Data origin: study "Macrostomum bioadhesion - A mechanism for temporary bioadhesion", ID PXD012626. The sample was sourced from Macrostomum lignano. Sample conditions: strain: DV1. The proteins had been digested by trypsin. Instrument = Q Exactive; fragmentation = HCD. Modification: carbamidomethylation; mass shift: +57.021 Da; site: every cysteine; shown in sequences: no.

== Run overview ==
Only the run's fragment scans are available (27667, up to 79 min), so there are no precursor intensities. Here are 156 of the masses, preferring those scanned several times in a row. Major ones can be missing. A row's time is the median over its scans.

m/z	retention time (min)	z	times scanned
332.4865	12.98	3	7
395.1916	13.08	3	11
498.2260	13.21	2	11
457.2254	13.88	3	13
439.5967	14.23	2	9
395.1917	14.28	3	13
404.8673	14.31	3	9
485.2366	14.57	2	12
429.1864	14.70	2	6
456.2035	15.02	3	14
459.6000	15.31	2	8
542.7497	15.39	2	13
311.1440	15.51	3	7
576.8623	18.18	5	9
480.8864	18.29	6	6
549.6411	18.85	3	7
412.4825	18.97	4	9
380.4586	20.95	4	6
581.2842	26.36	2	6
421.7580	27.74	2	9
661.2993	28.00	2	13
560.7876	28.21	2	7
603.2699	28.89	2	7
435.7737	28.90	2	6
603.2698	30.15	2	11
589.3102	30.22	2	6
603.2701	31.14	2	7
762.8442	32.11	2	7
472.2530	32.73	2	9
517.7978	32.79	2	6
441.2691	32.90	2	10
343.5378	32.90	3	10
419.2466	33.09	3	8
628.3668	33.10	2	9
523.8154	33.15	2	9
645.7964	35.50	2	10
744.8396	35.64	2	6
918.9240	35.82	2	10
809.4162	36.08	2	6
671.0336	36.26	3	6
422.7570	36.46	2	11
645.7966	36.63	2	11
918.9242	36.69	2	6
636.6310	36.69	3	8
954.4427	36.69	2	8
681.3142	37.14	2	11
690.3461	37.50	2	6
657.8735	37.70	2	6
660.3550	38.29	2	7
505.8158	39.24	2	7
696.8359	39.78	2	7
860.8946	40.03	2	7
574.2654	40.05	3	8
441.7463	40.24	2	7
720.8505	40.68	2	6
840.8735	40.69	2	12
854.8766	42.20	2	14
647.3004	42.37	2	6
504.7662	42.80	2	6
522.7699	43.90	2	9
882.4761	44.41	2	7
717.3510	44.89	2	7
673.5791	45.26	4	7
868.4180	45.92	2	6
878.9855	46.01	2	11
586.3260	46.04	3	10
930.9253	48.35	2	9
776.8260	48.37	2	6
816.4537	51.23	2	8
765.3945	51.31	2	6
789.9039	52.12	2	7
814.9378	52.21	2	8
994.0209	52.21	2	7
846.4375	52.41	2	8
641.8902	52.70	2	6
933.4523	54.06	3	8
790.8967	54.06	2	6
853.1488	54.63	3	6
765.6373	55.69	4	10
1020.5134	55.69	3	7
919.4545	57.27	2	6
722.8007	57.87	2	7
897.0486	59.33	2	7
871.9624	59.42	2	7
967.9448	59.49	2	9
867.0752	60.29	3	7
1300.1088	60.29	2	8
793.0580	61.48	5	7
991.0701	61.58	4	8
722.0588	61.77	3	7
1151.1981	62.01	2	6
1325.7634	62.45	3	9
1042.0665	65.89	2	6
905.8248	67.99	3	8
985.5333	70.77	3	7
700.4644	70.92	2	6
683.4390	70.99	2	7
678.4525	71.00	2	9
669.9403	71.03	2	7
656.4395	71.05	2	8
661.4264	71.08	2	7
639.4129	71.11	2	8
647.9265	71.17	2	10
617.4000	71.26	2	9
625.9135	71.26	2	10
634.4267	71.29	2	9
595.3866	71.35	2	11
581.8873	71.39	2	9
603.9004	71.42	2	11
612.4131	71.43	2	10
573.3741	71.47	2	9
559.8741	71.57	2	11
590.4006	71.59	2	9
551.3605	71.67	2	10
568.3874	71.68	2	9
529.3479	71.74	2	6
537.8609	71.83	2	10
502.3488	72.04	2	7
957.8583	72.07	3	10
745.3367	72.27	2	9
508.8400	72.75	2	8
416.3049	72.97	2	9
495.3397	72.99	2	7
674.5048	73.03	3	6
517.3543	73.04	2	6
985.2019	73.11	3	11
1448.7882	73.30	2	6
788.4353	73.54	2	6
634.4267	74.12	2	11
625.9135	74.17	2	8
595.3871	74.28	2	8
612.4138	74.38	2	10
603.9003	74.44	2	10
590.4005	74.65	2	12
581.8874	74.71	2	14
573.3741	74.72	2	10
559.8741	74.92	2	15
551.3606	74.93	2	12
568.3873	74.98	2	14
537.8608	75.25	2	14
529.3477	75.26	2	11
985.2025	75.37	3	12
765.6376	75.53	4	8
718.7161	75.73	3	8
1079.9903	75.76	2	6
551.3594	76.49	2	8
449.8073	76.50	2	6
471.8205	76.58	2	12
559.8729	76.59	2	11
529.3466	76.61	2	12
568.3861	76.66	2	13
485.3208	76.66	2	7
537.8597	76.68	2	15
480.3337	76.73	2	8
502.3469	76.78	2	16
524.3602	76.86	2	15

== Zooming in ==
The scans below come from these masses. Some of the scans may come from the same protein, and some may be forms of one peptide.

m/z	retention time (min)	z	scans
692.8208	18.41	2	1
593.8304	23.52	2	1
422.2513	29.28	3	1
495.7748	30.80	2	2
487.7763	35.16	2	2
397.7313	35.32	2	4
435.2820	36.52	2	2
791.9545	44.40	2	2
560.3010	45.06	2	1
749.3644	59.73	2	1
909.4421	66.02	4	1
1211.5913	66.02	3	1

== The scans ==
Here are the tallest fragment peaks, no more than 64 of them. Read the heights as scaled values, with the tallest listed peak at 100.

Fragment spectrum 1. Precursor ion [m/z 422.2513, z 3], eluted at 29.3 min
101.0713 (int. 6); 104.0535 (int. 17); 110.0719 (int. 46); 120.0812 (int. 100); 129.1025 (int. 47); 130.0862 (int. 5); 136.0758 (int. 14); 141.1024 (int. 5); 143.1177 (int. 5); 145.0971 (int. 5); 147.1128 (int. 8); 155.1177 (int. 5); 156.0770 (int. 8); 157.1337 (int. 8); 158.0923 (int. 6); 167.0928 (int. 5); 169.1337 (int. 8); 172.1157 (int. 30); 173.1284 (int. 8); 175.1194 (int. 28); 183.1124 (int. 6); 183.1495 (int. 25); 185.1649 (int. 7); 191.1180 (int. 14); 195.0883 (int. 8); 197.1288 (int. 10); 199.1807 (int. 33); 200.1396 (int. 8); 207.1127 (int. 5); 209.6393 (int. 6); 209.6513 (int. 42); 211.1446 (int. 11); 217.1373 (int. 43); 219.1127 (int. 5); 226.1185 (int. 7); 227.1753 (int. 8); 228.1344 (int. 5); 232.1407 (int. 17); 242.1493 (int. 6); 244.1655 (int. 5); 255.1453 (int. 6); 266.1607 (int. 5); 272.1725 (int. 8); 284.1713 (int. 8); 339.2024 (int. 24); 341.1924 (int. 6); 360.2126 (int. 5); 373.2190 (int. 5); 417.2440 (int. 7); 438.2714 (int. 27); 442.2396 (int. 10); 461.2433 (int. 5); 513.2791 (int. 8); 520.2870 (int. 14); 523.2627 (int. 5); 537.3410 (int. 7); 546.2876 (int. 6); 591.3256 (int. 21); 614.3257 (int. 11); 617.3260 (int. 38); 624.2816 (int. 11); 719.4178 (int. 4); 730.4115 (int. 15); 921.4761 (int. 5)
Matches:
1. VPIQVLTATGHK as its M+1 isotope: very strong
From: Aminopeptidase (A0A1I8JMB8)
Peaks accounted for:
| m/z | ion |
|---|---|
| 147.1128 | y1 |
| 284.1713 | y2 |
| 341.1924 | y3 |
| 442.2396 | y4 |
| 513.2791 | y5 |
| 614.3257 | y6 |
| 197.1288 | b2 |
| 438.2714 | b4 |
| 537.3410 | b5 |
| 129.1025 | y1-H2O |
| 130.0862 | y1-NH3 |
| 266.1607 | y2-H2O |
| 169.1337 | a2 |
| 101.0713 | imm Q |
| 110.0719 | imm H |

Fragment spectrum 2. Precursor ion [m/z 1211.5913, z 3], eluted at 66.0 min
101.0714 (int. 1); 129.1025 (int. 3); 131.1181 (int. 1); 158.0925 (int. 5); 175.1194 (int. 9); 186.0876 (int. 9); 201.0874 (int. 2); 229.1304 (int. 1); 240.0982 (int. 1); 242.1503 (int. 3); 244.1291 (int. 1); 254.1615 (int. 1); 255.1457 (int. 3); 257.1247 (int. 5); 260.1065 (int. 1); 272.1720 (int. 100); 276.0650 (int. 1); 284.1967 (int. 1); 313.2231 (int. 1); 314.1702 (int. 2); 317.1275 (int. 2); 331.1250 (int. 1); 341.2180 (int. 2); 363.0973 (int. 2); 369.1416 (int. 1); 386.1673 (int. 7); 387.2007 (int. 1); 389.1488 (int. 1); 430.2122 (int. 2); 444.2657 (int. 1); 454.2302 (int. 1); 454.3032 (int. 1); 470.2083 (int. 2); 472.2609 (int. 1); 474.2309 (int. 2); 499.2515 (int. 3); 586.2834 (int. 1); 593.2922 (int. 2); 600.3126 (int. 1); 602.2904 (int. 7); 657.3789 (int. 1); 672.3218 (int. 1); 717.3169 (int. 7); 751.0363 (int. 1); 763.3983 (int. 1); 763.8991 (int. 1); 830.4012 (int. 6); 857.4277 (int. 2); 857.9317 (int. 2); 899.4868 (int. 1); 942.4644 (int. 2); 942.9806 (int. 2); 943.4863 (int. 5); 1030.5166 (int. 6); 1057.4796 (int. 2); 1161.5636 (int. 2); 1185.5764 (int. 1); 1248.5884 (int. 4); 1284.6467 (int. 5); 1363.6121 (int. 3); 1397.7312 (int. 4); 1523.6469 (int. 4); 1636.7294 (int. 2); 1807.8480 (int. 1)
Matches:
1. NAAELSQDLDKVIQMGLGLLCDSMSLLDQSDPR: very strong
From: Uncharacterized protein (BOX15_Mlig030015g1, A0A267EJ55)
Peaks accounted for:
| m/z | ion |
|---|---|
| 175.1194 | y1 |
| 272.1720 | y2 |
| 387.2007 | y3 |
| 474.2309 | y4 |
| 602.2904 | y5 |
| 717.3169 | y6 |
| 830.4012 | y7 |
| 943.4863 | y8 |
| 1030.5166 | y9 |
| 1161.5636 | y10 |
| 1248.5884 | y11 |
| 1363.6121 | y12 |
| 1523.6469 | y13 |
| 1636.7294 | y14 |
| 186.0876 | b2 |
| 257.1247 | b3 |
| 386.1673 | b4 |
| 499.2515 | b5 |
| 586.2834 | b6 |
| 1057.4796 | b10 |
| 1185.5764 | b11 |
| 593.2922 | b11^2 |
| 1284.6467 | b12 |
| 1397.7312 | b13 |
| 763.3983 | b14^2 |
| 857.4277 | b16^2 |
| 254.1615 | y2-H2O |
| 255.1457 | y2-NH3 |
| 240.0982 | b3-NH3 |
| 369.1416 | b4-NH3 |
| 158.0925 | a2 |
| 229.1304 | a3 |
| 201.0874 | internal-AE |
| 242.1503 | internal-IQ |
| 244.1291 | internal-DK |
| 260.1065 | internal-QM |
| 276.0650 | internal-CD |
| 284.1967 | internal-LGL |
| 314.1702 | internal-AEL |
| 317.1275 | internal-QMG |
| 331.1250 | internal-SQD |
| 341.2180 | internal-VIQ |
| 363.0973 | internal-CDS |
| 389.1488 | internal-LCD |
| 430.2122 | internal-IQMG |
| 472.2609 | internal-VIQM |
| 101.0714 | imm Q |
| 763.8991 | b14^2 iso1 |
| 857.9317 | b16^2 iso1 |

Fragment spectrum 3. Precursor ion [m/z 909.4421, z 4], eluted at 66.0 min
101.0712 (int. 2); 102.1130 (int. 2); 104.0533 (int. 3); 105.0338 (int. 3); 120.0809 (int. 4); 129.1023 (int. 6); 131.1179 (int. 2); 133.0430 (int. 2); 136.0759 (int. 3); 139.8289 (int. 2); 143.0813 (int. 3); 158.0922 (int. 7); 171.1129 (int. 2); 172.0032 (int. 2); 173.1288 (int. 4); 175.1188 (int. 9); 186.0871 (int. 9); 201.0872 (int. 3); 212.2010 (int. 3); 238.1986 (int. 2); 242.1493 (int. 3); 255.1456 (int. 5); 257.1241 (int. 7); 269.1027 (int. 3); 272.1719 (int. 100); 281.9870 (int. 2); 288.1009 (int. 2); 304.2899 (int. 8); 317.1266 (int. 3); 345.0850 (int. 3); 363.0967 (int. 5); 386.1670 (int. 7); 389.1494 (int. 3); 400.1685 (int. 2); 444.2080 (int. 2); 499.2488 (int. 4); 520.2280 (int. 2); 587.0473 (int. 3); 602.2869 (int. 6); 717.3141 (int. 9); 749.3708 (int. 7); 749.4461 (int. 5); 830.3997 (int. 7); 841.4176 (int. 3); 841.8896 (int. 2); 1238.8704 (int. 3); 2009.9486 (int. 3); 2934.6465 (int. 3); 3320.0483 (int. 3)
Matches:
1. NAAELSQDLDKVIQ[Deamidated]MGLGLLCDSMSLLDQSDPR as its M+1 isotope: weak
2. NAAELSQ[Deamidated]DLDKVIQMGLGLLCDSMSLLDQSDPR as its M+1 isotope: weak
3. NAAELSQDLDKVIQMGLGLLCDSMSLLDQSDPR as its M+2 isotope: very weak
A deamidated peptide is hard to tell from a heavier isotope of the unmodified one.
From: Uncharacterized protein (BOX15_Mlig030015g1, A0A267EJ55)
Peaks accounted for (best match):
| m/z | ion |
|---|---|
| 175.1188 | y1 |
| 272.1719 | y2 |
| 602.2869 | y5 |
| 717.3141 | y6 |
| 830.3997 | y7 |
| 186.0871 | b2 |
| 257.1241 | b3 |
| 386.1670 | b4 |
| 499.2488 | b5 |
| 255.1456 | y2-NH3 |
| 158.0922 | a2 |
| 143.0813 | internal-AA |
| 171.1129 | internal-GL |
| 201.0872 | internal-AE |
| 345.0850 | internal-CDS-H2O |
| 363.0967 | internal-CDS |
| 389.1494 | internal-LCD |
| 444.2080 | internal-LSQD |
| 101.0712 | imm Q |
| 104.0533 | imm M |
| 133.0430 | imm C(cam) |

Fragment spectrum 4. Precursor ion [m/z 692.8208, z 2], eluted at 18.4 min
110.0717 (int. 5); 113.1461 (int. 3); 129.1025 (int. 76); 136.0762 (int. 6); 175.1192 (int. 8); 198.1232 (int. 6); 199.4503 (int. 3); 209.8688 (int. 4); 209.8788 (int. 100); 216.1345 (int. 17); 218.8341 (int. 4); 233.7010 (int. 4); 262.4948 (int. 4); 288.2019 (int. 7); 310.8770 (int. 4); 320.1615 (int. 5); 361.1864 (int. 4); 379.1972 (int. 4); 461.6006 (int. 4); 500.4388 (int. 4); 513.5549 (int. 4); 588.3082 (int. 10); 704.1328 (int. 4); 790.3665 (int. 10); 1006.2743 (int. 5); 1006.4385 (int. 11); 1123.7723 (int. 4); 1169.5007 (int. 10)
Matches:
1. SKYTDSDGNEIR: very strong
From: Aminopeptidase (A0A1I8JMB8)
Peaks accounted for:
| m/z | ion |
|---|---|
| 175.1192 | y1 |
| 288.2019 | y2 |
| 588.3082 | y5 |
| 790.3665 | y7 |
| 1006.4385 | y9 |
| 1169.5007 | y10 |
| 216.1345 | b2 |
| 379.1972 | b3 |
| 198.1232 | b2-H2O |
| 361.1864 | b3-H2O |
| 136.0762 | imm Y |

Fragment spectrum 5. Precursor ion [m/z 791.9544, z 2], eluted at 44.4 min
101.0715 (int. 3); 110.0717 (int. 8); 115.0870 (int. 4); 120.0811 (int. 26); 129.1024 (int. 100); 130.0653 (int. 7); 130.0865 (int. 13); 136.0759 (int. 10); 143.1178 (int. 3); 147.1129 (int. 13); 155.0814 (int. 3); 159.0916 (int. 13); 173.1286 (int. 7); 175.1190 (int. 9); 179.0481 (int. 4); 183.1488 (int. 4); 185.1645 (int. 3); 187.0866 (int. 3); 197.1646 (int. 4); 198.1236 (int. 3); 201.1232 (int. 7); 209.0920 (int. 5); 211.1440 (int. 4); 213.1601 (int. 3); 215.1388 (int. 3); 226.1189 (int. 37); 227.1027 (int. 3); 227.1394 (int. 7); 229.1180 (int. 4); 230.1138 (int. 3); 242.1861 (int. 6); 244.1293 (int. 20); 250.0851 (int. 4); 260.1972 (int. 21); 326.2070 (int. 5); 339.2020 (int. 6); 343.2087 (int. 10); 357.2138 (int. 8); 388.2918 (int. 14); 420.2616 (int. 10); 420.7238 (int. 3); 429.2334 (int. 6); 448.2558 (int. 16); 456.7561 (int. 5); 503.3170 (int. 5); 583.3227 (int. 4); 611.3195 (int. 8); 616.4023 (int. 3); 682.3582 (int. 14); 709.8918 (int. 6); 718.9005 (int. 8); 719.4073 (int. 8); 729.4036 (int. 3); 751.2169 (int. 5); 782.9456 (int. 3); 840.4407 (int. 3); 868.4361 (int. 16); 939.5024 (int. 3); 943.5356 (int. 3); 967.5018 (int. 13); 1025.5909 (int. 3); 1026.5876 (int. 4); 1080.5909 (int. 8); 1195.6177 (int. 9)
Matches: unassigned

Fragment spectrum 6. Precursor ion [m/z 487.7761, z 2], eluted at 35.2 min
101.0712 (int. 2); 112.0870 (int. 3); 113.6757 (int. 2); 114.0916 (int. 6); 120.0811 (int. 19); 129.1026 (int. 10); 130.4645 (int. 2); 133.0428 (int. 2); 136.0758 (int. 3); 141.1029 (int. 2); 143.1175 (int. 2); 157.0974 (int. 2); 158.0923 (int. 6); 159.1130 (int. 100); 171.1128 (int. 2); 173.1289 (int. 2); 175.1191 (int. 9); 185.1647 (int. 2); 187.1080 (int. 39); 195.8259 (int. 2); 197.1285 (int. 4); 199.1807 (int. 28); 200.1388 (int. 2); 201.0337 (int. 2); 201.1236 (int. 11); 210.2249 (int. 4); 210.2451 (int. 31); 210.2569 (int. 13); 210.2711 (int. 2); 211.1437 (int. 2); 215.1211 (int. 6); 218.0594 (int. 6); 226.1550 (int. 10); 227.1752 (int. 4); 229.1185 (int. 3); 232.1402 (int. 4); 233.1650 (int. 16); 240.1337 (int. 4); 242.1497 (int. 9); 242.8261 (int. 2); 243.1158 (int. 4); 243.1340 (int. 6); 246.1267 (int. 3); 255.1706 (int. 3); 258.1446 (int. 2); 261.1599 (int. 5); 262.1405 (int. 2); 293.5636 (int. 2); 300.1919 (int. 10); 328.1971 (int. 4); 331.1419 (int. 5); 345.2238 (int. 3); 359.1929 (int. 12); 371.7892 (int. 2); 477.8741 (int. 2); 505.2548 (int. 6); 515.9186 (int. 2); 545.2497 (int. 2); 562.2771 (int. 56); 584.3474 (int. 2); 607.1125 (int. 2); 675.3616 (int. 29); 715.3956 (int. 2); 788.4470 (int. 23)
Matches:
1. SVLIGCLGR: very strong
From: Aminopeptidase (A0A1I8JMB8)
Peaks accounted for:
| m/z | ion |
|---|---|
| 175.1191 | y1 |
| 232.1402 | y2 |
| 345.2238 | y3 |
| 505.2548 | y4 |
| 562.2771 | y5 |
| 675.3616 | y6 |
| 788.4470 | y7 |
| 187.1080 | b2 |
| 300.1919 | b3 |
| 158.0923 | y1-NH3 |
| 328.1971 | y3-NH3 |
| 545.2497 | y5-NH3 |
| 159.1130 | a2 |
| 143.1175 | internal-IG-CO |
| 171.1128 | internal-IG |
| 199.1807 | internal-LI-CO |
| 218.0594 | internal-GC |
| 227.1752 | internal-LI |
| 331.1419 | internal-IGC |
| 112.0870 | imm R-NH3 |
| 133.0428 | imm C(cam) |

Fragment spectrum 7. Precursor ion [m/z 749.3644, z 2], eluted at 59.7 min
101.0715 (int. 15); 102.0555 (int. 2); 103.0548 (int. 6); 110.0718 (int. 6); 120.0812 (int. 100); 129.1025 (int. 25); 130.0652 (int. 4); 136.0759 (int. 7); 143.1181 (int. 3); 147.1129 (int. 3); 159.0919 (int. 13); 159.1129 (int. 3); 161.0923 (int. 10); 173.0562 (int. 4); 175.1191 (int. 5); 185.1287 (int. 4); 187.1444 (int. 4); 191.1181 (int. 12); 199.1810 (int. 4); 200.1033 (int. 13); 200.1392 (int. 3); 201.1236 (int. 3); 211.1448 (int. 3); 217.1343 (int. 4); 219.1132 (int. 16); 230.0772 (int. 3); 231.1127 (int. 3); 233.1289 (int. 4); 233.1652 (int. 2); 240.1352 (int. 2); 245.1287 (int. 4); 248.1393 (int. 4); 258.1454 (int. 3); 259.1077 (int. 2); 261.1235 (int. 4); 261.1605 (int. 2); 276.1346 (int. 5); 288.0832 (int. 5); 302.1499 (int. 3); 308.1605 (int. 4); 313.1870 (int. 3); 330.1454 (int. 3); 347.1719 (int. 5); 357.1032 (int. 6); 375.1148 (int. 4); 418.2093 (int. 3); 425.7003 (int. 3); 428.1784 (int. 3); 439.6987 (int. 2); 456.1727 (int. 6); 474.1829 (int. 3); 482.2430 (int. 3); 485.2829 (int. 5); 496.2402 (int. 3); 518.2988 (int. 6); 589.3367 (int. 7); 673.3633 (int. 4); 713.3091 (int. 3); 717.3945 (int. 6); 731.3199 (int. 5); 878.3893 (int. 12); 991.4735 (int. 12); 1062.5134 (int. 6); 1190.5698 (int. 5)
Matches:
1. DGDSVKEFLAQFAA: very strong
From: Aminopeptidase (A0A1I8JMB8)
Peaks accounted for:
| m/z | ion |
|---|---|
| 161.0923 | y2 |
| 308.1605 | y3 |
| 173.0562 | b2 |
| 288.0832 | b3 |
| 375.1148 | b4 |
| 474.1829 | b5 |
| 731.3199 | b7 |
| 878.3893 | b8 |
| 439.6987 | b8^2 |
| 991.4735 | b9 |
| 496.2402 | b9^2 |
| 1062.5134 | b10 |
| 1190.5698 | b11 |
| 418.2093 | y4-H2O |
| 357.1032 | b4-H2O |
| 456.1727 | b5-H2O |
| 713.3091 | b7-H2O |
| 185.1287 | internal-LA |
| 191.1181 | internal-FA-CO |
| 200.1033 | internal-AQ |
| 219.1132 | internal-FA |
| 233.1652 | internal-FL-CO |
| 240.1352 | internal-KE-H2O |
| 248.1393 | internal-QF-CO |
| 258.1454 | internal-KE |
| 261.1605 | internal-FL |
| 276.1346 | internal-QF |
| 313.1870 | internal-LAQ |
| 347.1719 | internal-AQF |
| 518.2988 | internal-KEFL |
| 101.0715 | imm Q |
| 102.0555 | imm E |
| 120.0812 | imm F |

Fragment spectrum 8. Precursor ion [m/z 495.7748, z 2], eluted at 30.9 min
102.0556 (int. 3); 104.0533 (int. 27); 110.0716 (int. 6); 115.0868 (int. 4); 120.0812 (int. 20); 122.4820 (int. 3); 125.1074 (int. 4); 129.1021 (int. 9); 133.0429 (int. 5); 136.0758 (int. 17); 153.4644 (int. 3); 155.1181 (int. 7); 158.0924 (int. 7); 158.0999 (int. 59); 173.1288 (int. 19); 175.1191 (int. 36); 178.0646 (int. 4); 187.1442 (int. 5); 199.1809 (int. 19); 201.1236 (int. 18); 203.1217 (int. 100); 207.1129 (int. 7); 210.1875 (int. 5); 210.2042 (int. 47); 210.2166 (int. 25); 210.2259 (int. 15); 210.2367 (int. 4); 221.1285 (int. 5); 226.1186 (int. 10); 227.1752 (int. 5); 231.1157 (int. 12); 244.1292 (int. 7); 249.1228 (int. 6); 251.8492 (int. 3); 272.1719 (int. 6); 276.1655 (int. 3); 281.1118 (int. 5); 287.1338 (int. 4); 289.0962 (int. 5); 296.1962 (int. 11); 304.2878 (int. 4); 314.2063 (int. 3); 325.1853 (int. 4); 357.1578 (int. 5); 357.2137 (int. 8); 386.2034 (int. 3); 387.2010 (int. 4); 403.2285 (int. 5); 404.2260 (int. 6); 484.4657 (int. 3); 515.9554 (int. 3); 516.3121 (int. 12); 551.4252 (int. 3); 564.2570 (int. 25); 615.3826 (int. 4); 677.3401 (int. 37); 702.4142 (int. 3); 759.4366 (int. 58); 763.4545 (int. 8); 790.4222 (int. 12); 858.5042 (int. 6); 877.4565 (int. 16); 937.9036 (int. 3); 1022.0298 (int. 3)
Matches:
1. LSILCQTR: very strong
From: Uncharacterized protein (BOX15_Mlig030015g1, A0A267EJ55)
Peaks accounted for:
| m/z | ion |
|---|---|
| 175.1191 | y1 |
| 276.1655 | y2 |
| 404.2260 | y3 |
| 564.2570 | y4 |
| 677.3401 | y5 |
| 790.4222 | y6 |
| 877.4565 | y7 |
| 201.1236 | b2 |
| 314.2063 | b3 |
| 158.0924 | y1-NH3 |
| 387.2010 | y3-NH3 |
| 296.1962 | b3-H2O |
| 173.1288 | a2 |
| 133.0429 | imm C(cam) |

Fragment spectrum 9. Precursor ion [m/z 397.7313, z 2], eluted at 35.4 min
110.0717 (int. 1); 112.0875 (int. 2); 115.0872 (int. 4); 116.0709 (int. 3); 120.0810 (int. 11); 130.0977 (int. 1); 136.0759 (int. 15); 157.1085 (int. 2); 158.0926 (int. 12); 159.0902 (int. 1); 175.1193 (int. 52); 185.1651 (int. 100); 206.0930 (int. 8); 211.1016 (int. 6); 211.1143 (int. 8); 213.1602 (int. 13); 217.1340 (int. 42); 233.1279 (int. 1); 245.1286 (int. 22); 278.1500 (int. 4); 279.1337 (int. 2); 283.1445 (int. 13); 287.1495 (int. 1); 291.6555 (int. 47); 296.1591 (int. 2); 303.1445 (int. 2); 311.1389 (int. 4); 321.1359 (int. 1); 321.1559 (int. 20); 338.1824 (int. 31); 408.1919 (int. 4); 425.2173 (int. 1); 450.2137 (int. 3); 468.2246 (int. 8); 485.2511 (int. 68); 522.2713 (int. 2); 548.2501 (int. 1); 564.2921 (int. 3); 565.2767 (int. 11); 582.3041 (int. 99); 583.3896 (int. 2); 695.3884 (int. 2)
Matches: none found

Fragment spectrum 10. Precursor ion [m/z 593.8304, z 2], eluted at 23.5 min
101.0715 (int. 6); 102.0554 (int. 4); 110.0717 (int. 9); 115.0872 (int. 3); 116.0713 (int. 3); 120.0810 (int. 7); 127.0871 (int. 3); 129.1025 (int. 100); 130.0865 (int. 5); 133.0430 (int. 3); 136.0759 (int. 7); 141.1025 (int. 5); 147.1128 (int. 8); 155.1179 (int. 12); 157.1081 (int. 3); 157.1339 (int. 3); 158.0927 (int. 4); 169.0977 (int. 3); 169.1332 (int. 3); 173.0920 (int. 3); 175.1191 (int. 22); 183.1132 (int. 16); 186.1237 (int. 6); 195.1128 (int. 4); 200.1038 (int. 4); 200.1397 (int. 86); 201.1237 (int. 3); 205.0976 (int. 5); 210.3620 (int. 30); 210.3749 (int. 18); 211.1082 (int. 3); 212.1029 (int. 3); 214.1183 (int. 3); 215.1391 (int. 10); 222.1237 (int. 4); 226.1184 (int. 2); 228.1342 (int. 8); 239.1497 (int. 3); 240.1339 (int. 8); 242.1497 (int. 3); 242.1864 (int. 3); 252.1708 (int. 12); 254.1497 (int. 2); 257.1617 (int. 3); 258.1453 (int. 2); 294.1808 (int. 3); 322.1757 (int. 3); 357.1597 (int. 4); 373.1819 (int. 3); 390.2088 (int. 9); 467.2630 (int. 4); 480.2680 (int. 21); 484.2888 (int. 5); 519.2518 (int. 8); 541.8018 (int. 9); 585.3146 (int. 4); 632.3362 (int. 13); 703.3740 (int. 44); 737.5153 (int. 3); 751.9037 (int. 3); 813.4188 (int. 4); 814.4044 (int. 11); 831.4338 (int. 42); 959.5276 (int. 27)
Matches:
1. NIKQALENTR: very strong
From: Aminopeptidase (A0A1I8JMB8)
Peaks accounted for:
| m/z | ion |
|---|---|
| 175.1191 | y1 |
| 390.2088 | y3 |
| 519.2518 | y4 |
| 632.3362 | y5 |
| 703.3740 | y6 |
| 831.4338 | y7 |
| 959.5276 | y8 |
| 480.2680 | y8^2 |
| 228.1342 | b2 |
| 484.2888 | b4 |
| 157.1081 | y1-H2O |
| 158.0927 | y1-NH3 |
| 373.1819 | y3-NH3 |
| 813.4188 | y7-H2O |
| 814.4044 | y7-NH3 |
| 211.1082 | b2-NH3 |
| 467.2630 | b4-NH3 |
| 200.1397 | a2 |
| 585.3146 | precursor-NH3^2 |
| 200.1038 | internal-QA |
| 242.1864 | internal-IK |
| 257.1617 | internal-KQ |
| 101.0715 | imm Q |
| 102.0554 | imm E |

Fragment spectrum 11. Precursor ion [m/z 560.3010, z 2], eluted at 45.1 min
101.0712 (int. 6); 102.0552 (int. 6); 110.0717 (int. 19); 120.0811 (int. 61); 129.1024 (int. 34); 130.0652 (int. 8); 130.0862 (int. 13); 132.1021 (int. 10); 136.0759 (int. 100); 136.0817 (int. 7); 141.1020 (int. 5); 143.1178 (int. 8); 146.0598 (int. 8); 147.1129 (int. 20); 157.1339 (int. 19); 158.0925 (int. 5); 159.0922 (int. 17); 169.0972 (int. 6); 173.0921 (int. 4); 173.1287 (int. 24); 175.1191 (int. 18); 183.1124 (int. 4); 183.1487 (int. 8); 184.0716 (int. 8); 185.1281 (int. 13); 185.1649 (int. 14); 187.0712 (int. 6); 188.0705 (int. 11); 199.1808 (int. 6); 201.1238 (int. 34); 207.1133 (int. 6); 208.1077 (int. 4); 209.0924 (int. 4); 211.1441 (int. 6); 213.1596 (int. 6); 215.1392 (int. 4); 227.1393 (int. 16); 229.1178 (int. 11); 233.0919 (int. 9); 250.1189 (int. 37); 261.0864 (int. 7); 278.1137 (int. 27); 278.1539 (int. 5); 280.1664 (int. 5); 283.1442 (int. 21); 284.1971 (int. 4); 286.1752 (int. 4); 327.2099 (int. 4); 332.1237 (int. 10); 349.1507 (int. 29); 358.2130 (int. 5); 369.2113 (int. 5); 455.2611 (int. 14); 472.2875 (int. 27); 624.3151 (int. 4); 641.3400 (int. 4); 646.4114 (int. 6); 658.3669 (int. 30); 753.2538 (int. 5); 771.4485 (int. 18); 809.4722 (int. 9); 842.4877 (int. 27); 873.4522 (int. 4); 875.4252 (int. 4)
Matches:
1. NYAIWPSLR: very strong
From: DAO domain-containing protein (A0A1I8FFE2)
Peaks accounted for:
| m/z | ion |
|---|---|
| 175.1191 | y1 |
| 472.2875 | y4 |
| 658.3669 | y5 |
| 771.4485 | y6 |
| 842.4877 | y7 |
| 278.1137 | b2 |
| 349.1507 | b3 |
| 158.0925 | y1-NH3 |
| 455.2611 | y4-NH3 |
| 641.3400 | y5-NH3 |
| 261.0864 | b2-NH3 |
| 332.1237 | b3-NH3 |
| 250.1189 | a2 |
| 157.1339 | internal-AI-CO |
| 173.1287 | internal-SL-CO |
| 183.1124 | internal-SL-H2O |
| 185.1281 | internal-AI |
| 201.1238 | internal-SL |
| 136.0759 | imm Y |
| 159.0922 | imm W |

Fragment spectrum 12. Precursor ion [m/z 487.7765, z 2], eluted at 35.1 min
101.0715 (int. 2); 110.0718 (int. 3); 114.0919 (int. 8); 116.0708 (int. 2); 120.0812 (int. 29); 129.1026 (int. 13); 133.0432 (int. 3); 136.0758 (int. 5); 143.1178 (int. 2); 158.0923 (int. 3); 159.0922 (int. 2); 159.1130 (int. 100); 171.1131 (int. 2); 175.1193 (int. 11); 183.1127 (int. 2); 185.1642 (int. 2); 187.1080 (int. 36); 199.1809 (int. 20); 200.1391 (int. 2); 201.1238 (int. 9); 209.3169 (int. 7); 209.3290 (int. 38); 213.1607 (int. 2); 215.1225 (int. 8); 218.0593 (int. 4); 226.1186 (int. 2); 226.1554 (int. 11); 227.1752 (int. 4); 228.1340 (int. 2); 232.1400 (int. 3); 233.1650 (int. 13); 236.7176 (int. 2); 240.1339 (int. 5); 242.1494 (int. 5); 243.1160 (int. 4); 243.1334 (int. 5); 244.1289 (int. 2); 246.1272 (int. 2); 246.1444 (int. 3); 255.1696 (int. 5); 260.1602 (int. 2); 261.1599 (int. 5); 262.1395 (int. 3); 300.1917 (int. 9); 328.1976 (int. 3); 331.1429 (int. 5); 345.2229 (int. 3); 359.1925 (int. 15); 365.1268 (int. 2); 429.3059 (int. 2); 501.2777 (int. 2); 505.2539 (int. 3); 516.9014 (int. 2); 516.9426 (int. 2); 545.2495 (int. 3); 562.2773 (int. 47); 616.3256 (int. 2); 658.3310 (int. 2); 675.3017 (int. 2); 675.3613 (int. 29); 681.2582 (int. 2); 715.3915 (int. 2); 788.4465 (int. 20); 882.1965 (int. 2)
Same precursor as scan 6 and at about the same time. Shared peaks include scan 6's b3, y1, y2, y3, y4, y5, y6 and y7.
Matches:
1. SVLIGCLGR: very strong
From: Aminopeptidase (A0A1I8JMB8)
Peaks accounted for:
| m/z | ion |
|---|---|
| 175.1193 | y1 |
| 232.1400 | y2 |
| 345.2229 | y3 |
| 505.2539 | y4 |
| 562.2773 | y5 |
| 675.3613 | y6 |
| 788.4465 | y7 |
| 187.1080 | b2 |
| 300.1917 | b3 |
| 158.0923 | y1-NH3 |
| 328.1976 | y3-NH3 |
| 545.2495 | y5-NH3 |
| 658.3310 | y6-NH3 |
| 159.1130 | a2 |
| 143.1178 | internal-IG-CO |
| 171.1131 | internal-IG |
| 185.1642 | internal-VL-CO |
| 199.1809 | internal-LI-CO |
| 213.1607 | internal-VL |
| 218.0593 | internal-GC |
| 227.1752 | internal-LI |
| 331.1429 | internal-IGC |
| 133.0432 | imm C(cam) |

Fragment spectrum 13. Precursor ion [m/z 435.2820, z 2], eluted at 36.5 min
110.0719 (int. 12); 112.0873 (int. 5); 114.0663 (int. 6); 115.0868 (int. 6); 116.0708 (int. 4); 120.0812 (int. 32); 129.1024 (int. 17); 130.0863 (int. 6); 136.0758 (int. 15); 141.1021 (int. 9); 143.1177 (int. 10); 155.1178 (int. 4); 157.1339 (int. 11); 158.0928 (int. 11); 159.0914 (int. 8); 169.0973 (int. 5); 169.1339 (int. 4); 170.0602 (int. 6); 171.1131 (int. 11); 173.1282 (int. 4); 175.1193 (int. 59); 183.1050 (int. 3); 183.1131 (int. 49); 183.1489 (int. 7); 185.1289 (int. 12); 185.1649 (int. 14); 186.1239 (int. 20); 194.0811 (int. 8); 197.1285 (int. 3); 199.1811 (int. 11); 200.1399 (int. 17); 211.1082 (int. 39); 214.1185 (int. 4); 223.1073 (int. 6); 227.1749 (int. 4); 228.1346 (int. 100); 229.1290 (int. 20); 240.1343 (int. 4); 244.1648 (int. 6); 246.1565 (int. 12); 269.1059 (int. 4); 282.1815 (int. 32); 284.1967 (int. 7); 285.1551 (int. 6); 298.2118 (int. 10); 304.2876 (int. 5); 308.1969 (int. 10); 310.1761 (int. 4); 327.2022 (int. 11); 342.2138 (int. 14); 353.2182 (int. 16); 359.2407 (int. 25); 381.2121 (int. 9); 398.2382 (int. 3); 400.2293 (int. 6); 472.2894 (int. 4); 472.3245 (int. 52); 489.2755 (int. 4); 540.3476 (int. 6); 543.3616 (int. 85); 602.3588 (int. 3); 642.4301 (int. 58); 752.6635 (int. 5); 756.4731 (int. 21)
Matches:
1. LNVAILAR: very strong
From: Aminopeptidase (A0A1I8JMB8)
Peaks accounted for:
| m/z | ion |
|---|---|
| 175.1193 | y1 |
| 246.1565 | y2 |
| 359.2407 | y3 |
| 472.3245 | y4 |
| 543.3616 | y5 |
| 642.4301 | y6 |
| 756.4731 | y7 |
| 228.1346 | b2 |
| 327.2022 | b3 |
| 398.2382 | b4 |
| 158.0928 | y1-NH3 |
| 229.1290 | y2-NH3 |
| 342.2138 | y3-NH3 |
| 211.1082 | b2-NH3 |
| 310.1761 | b3-NH3 |
| 381.2121 | b4-NH3 |
| 200.1399 | a2 |
| 143.1177 | internal-VA-CO |
| 157.1339 | internal-AI-CO |
| 171.1131 | internal-VA |
| 185.1289 | internal-AI |
| 186.1239 | internal-NV-CO |
| 199.1811 | internal-IL-CO |
| 214.1185 | internal-NV |
| 227.1749 | internal-IL |
| 284.1967 | internal-VAI |
| 285.1551 | internal-NVA |
| 298.2118 | internal-AIL |
| 112.0873 | imm R-NH3 |

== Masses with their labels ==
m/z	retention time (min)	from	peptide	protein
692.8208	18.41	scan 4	SKYTDSDGNEIR	Aminopeptidase (A0A1I8JMB8)
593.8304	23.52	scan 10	NIKQALENTR	Aminopeptidase (A0A1I8JMB8)
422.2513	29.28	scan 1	VPIQVLTATGHK as its M+1 isotope	Aminopeptidase (A0A1I8JMB8)
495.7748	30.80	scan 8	LSILCQTR	Uncharacterized protein (A0A267EJ55)
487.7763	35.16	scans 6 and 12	SVLIGCLGR	Aminopeptidase (A0A1I8JMB8)
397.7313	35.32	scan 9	unknown	-
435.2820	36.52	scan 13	LNVAILAR	Aminopeptidase (A0A1I8JMB8)
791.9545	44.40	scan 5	unknown	-
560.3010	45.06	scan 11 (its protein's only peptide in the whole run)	NYAIWPSLR	DAO domain-containing protein (A0A1I8FFE2) (rests on one peptide)
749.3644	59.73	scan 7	DGDSVKEFLAQFAA	Aminopeptidase (A0A1I8JMB8)
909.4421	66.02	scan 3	NAAELSQDLDKVIQ[Deamidated]MGLGLLCDSMSLLDQSDPR as its M+1 isotope (uncertain)	Uncharacterized protein (A0A267EJ55)
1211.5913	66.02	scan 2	NAAELSQDLDKVIQMGLGLLCDSMSLLDQSDPR	Uncharacterized protein (A0A267EJ55)

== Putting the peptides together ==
- Scans 1, 4, 6, 7, 10, 12 and 13: 6 peptides of Aminopeptidase (A0A1I8JMB8). These scans cover residues 334-345, 695-706, 854-862 and 1035-1066 of its 1066 residues.
- Scans 2, 3 and 8: 2 peptides of Uncharacterized protein (BOX15_Mlig030015g1, A0A267EJ55). These scans cover residues 31-63 and 67-74 of its 75 residues.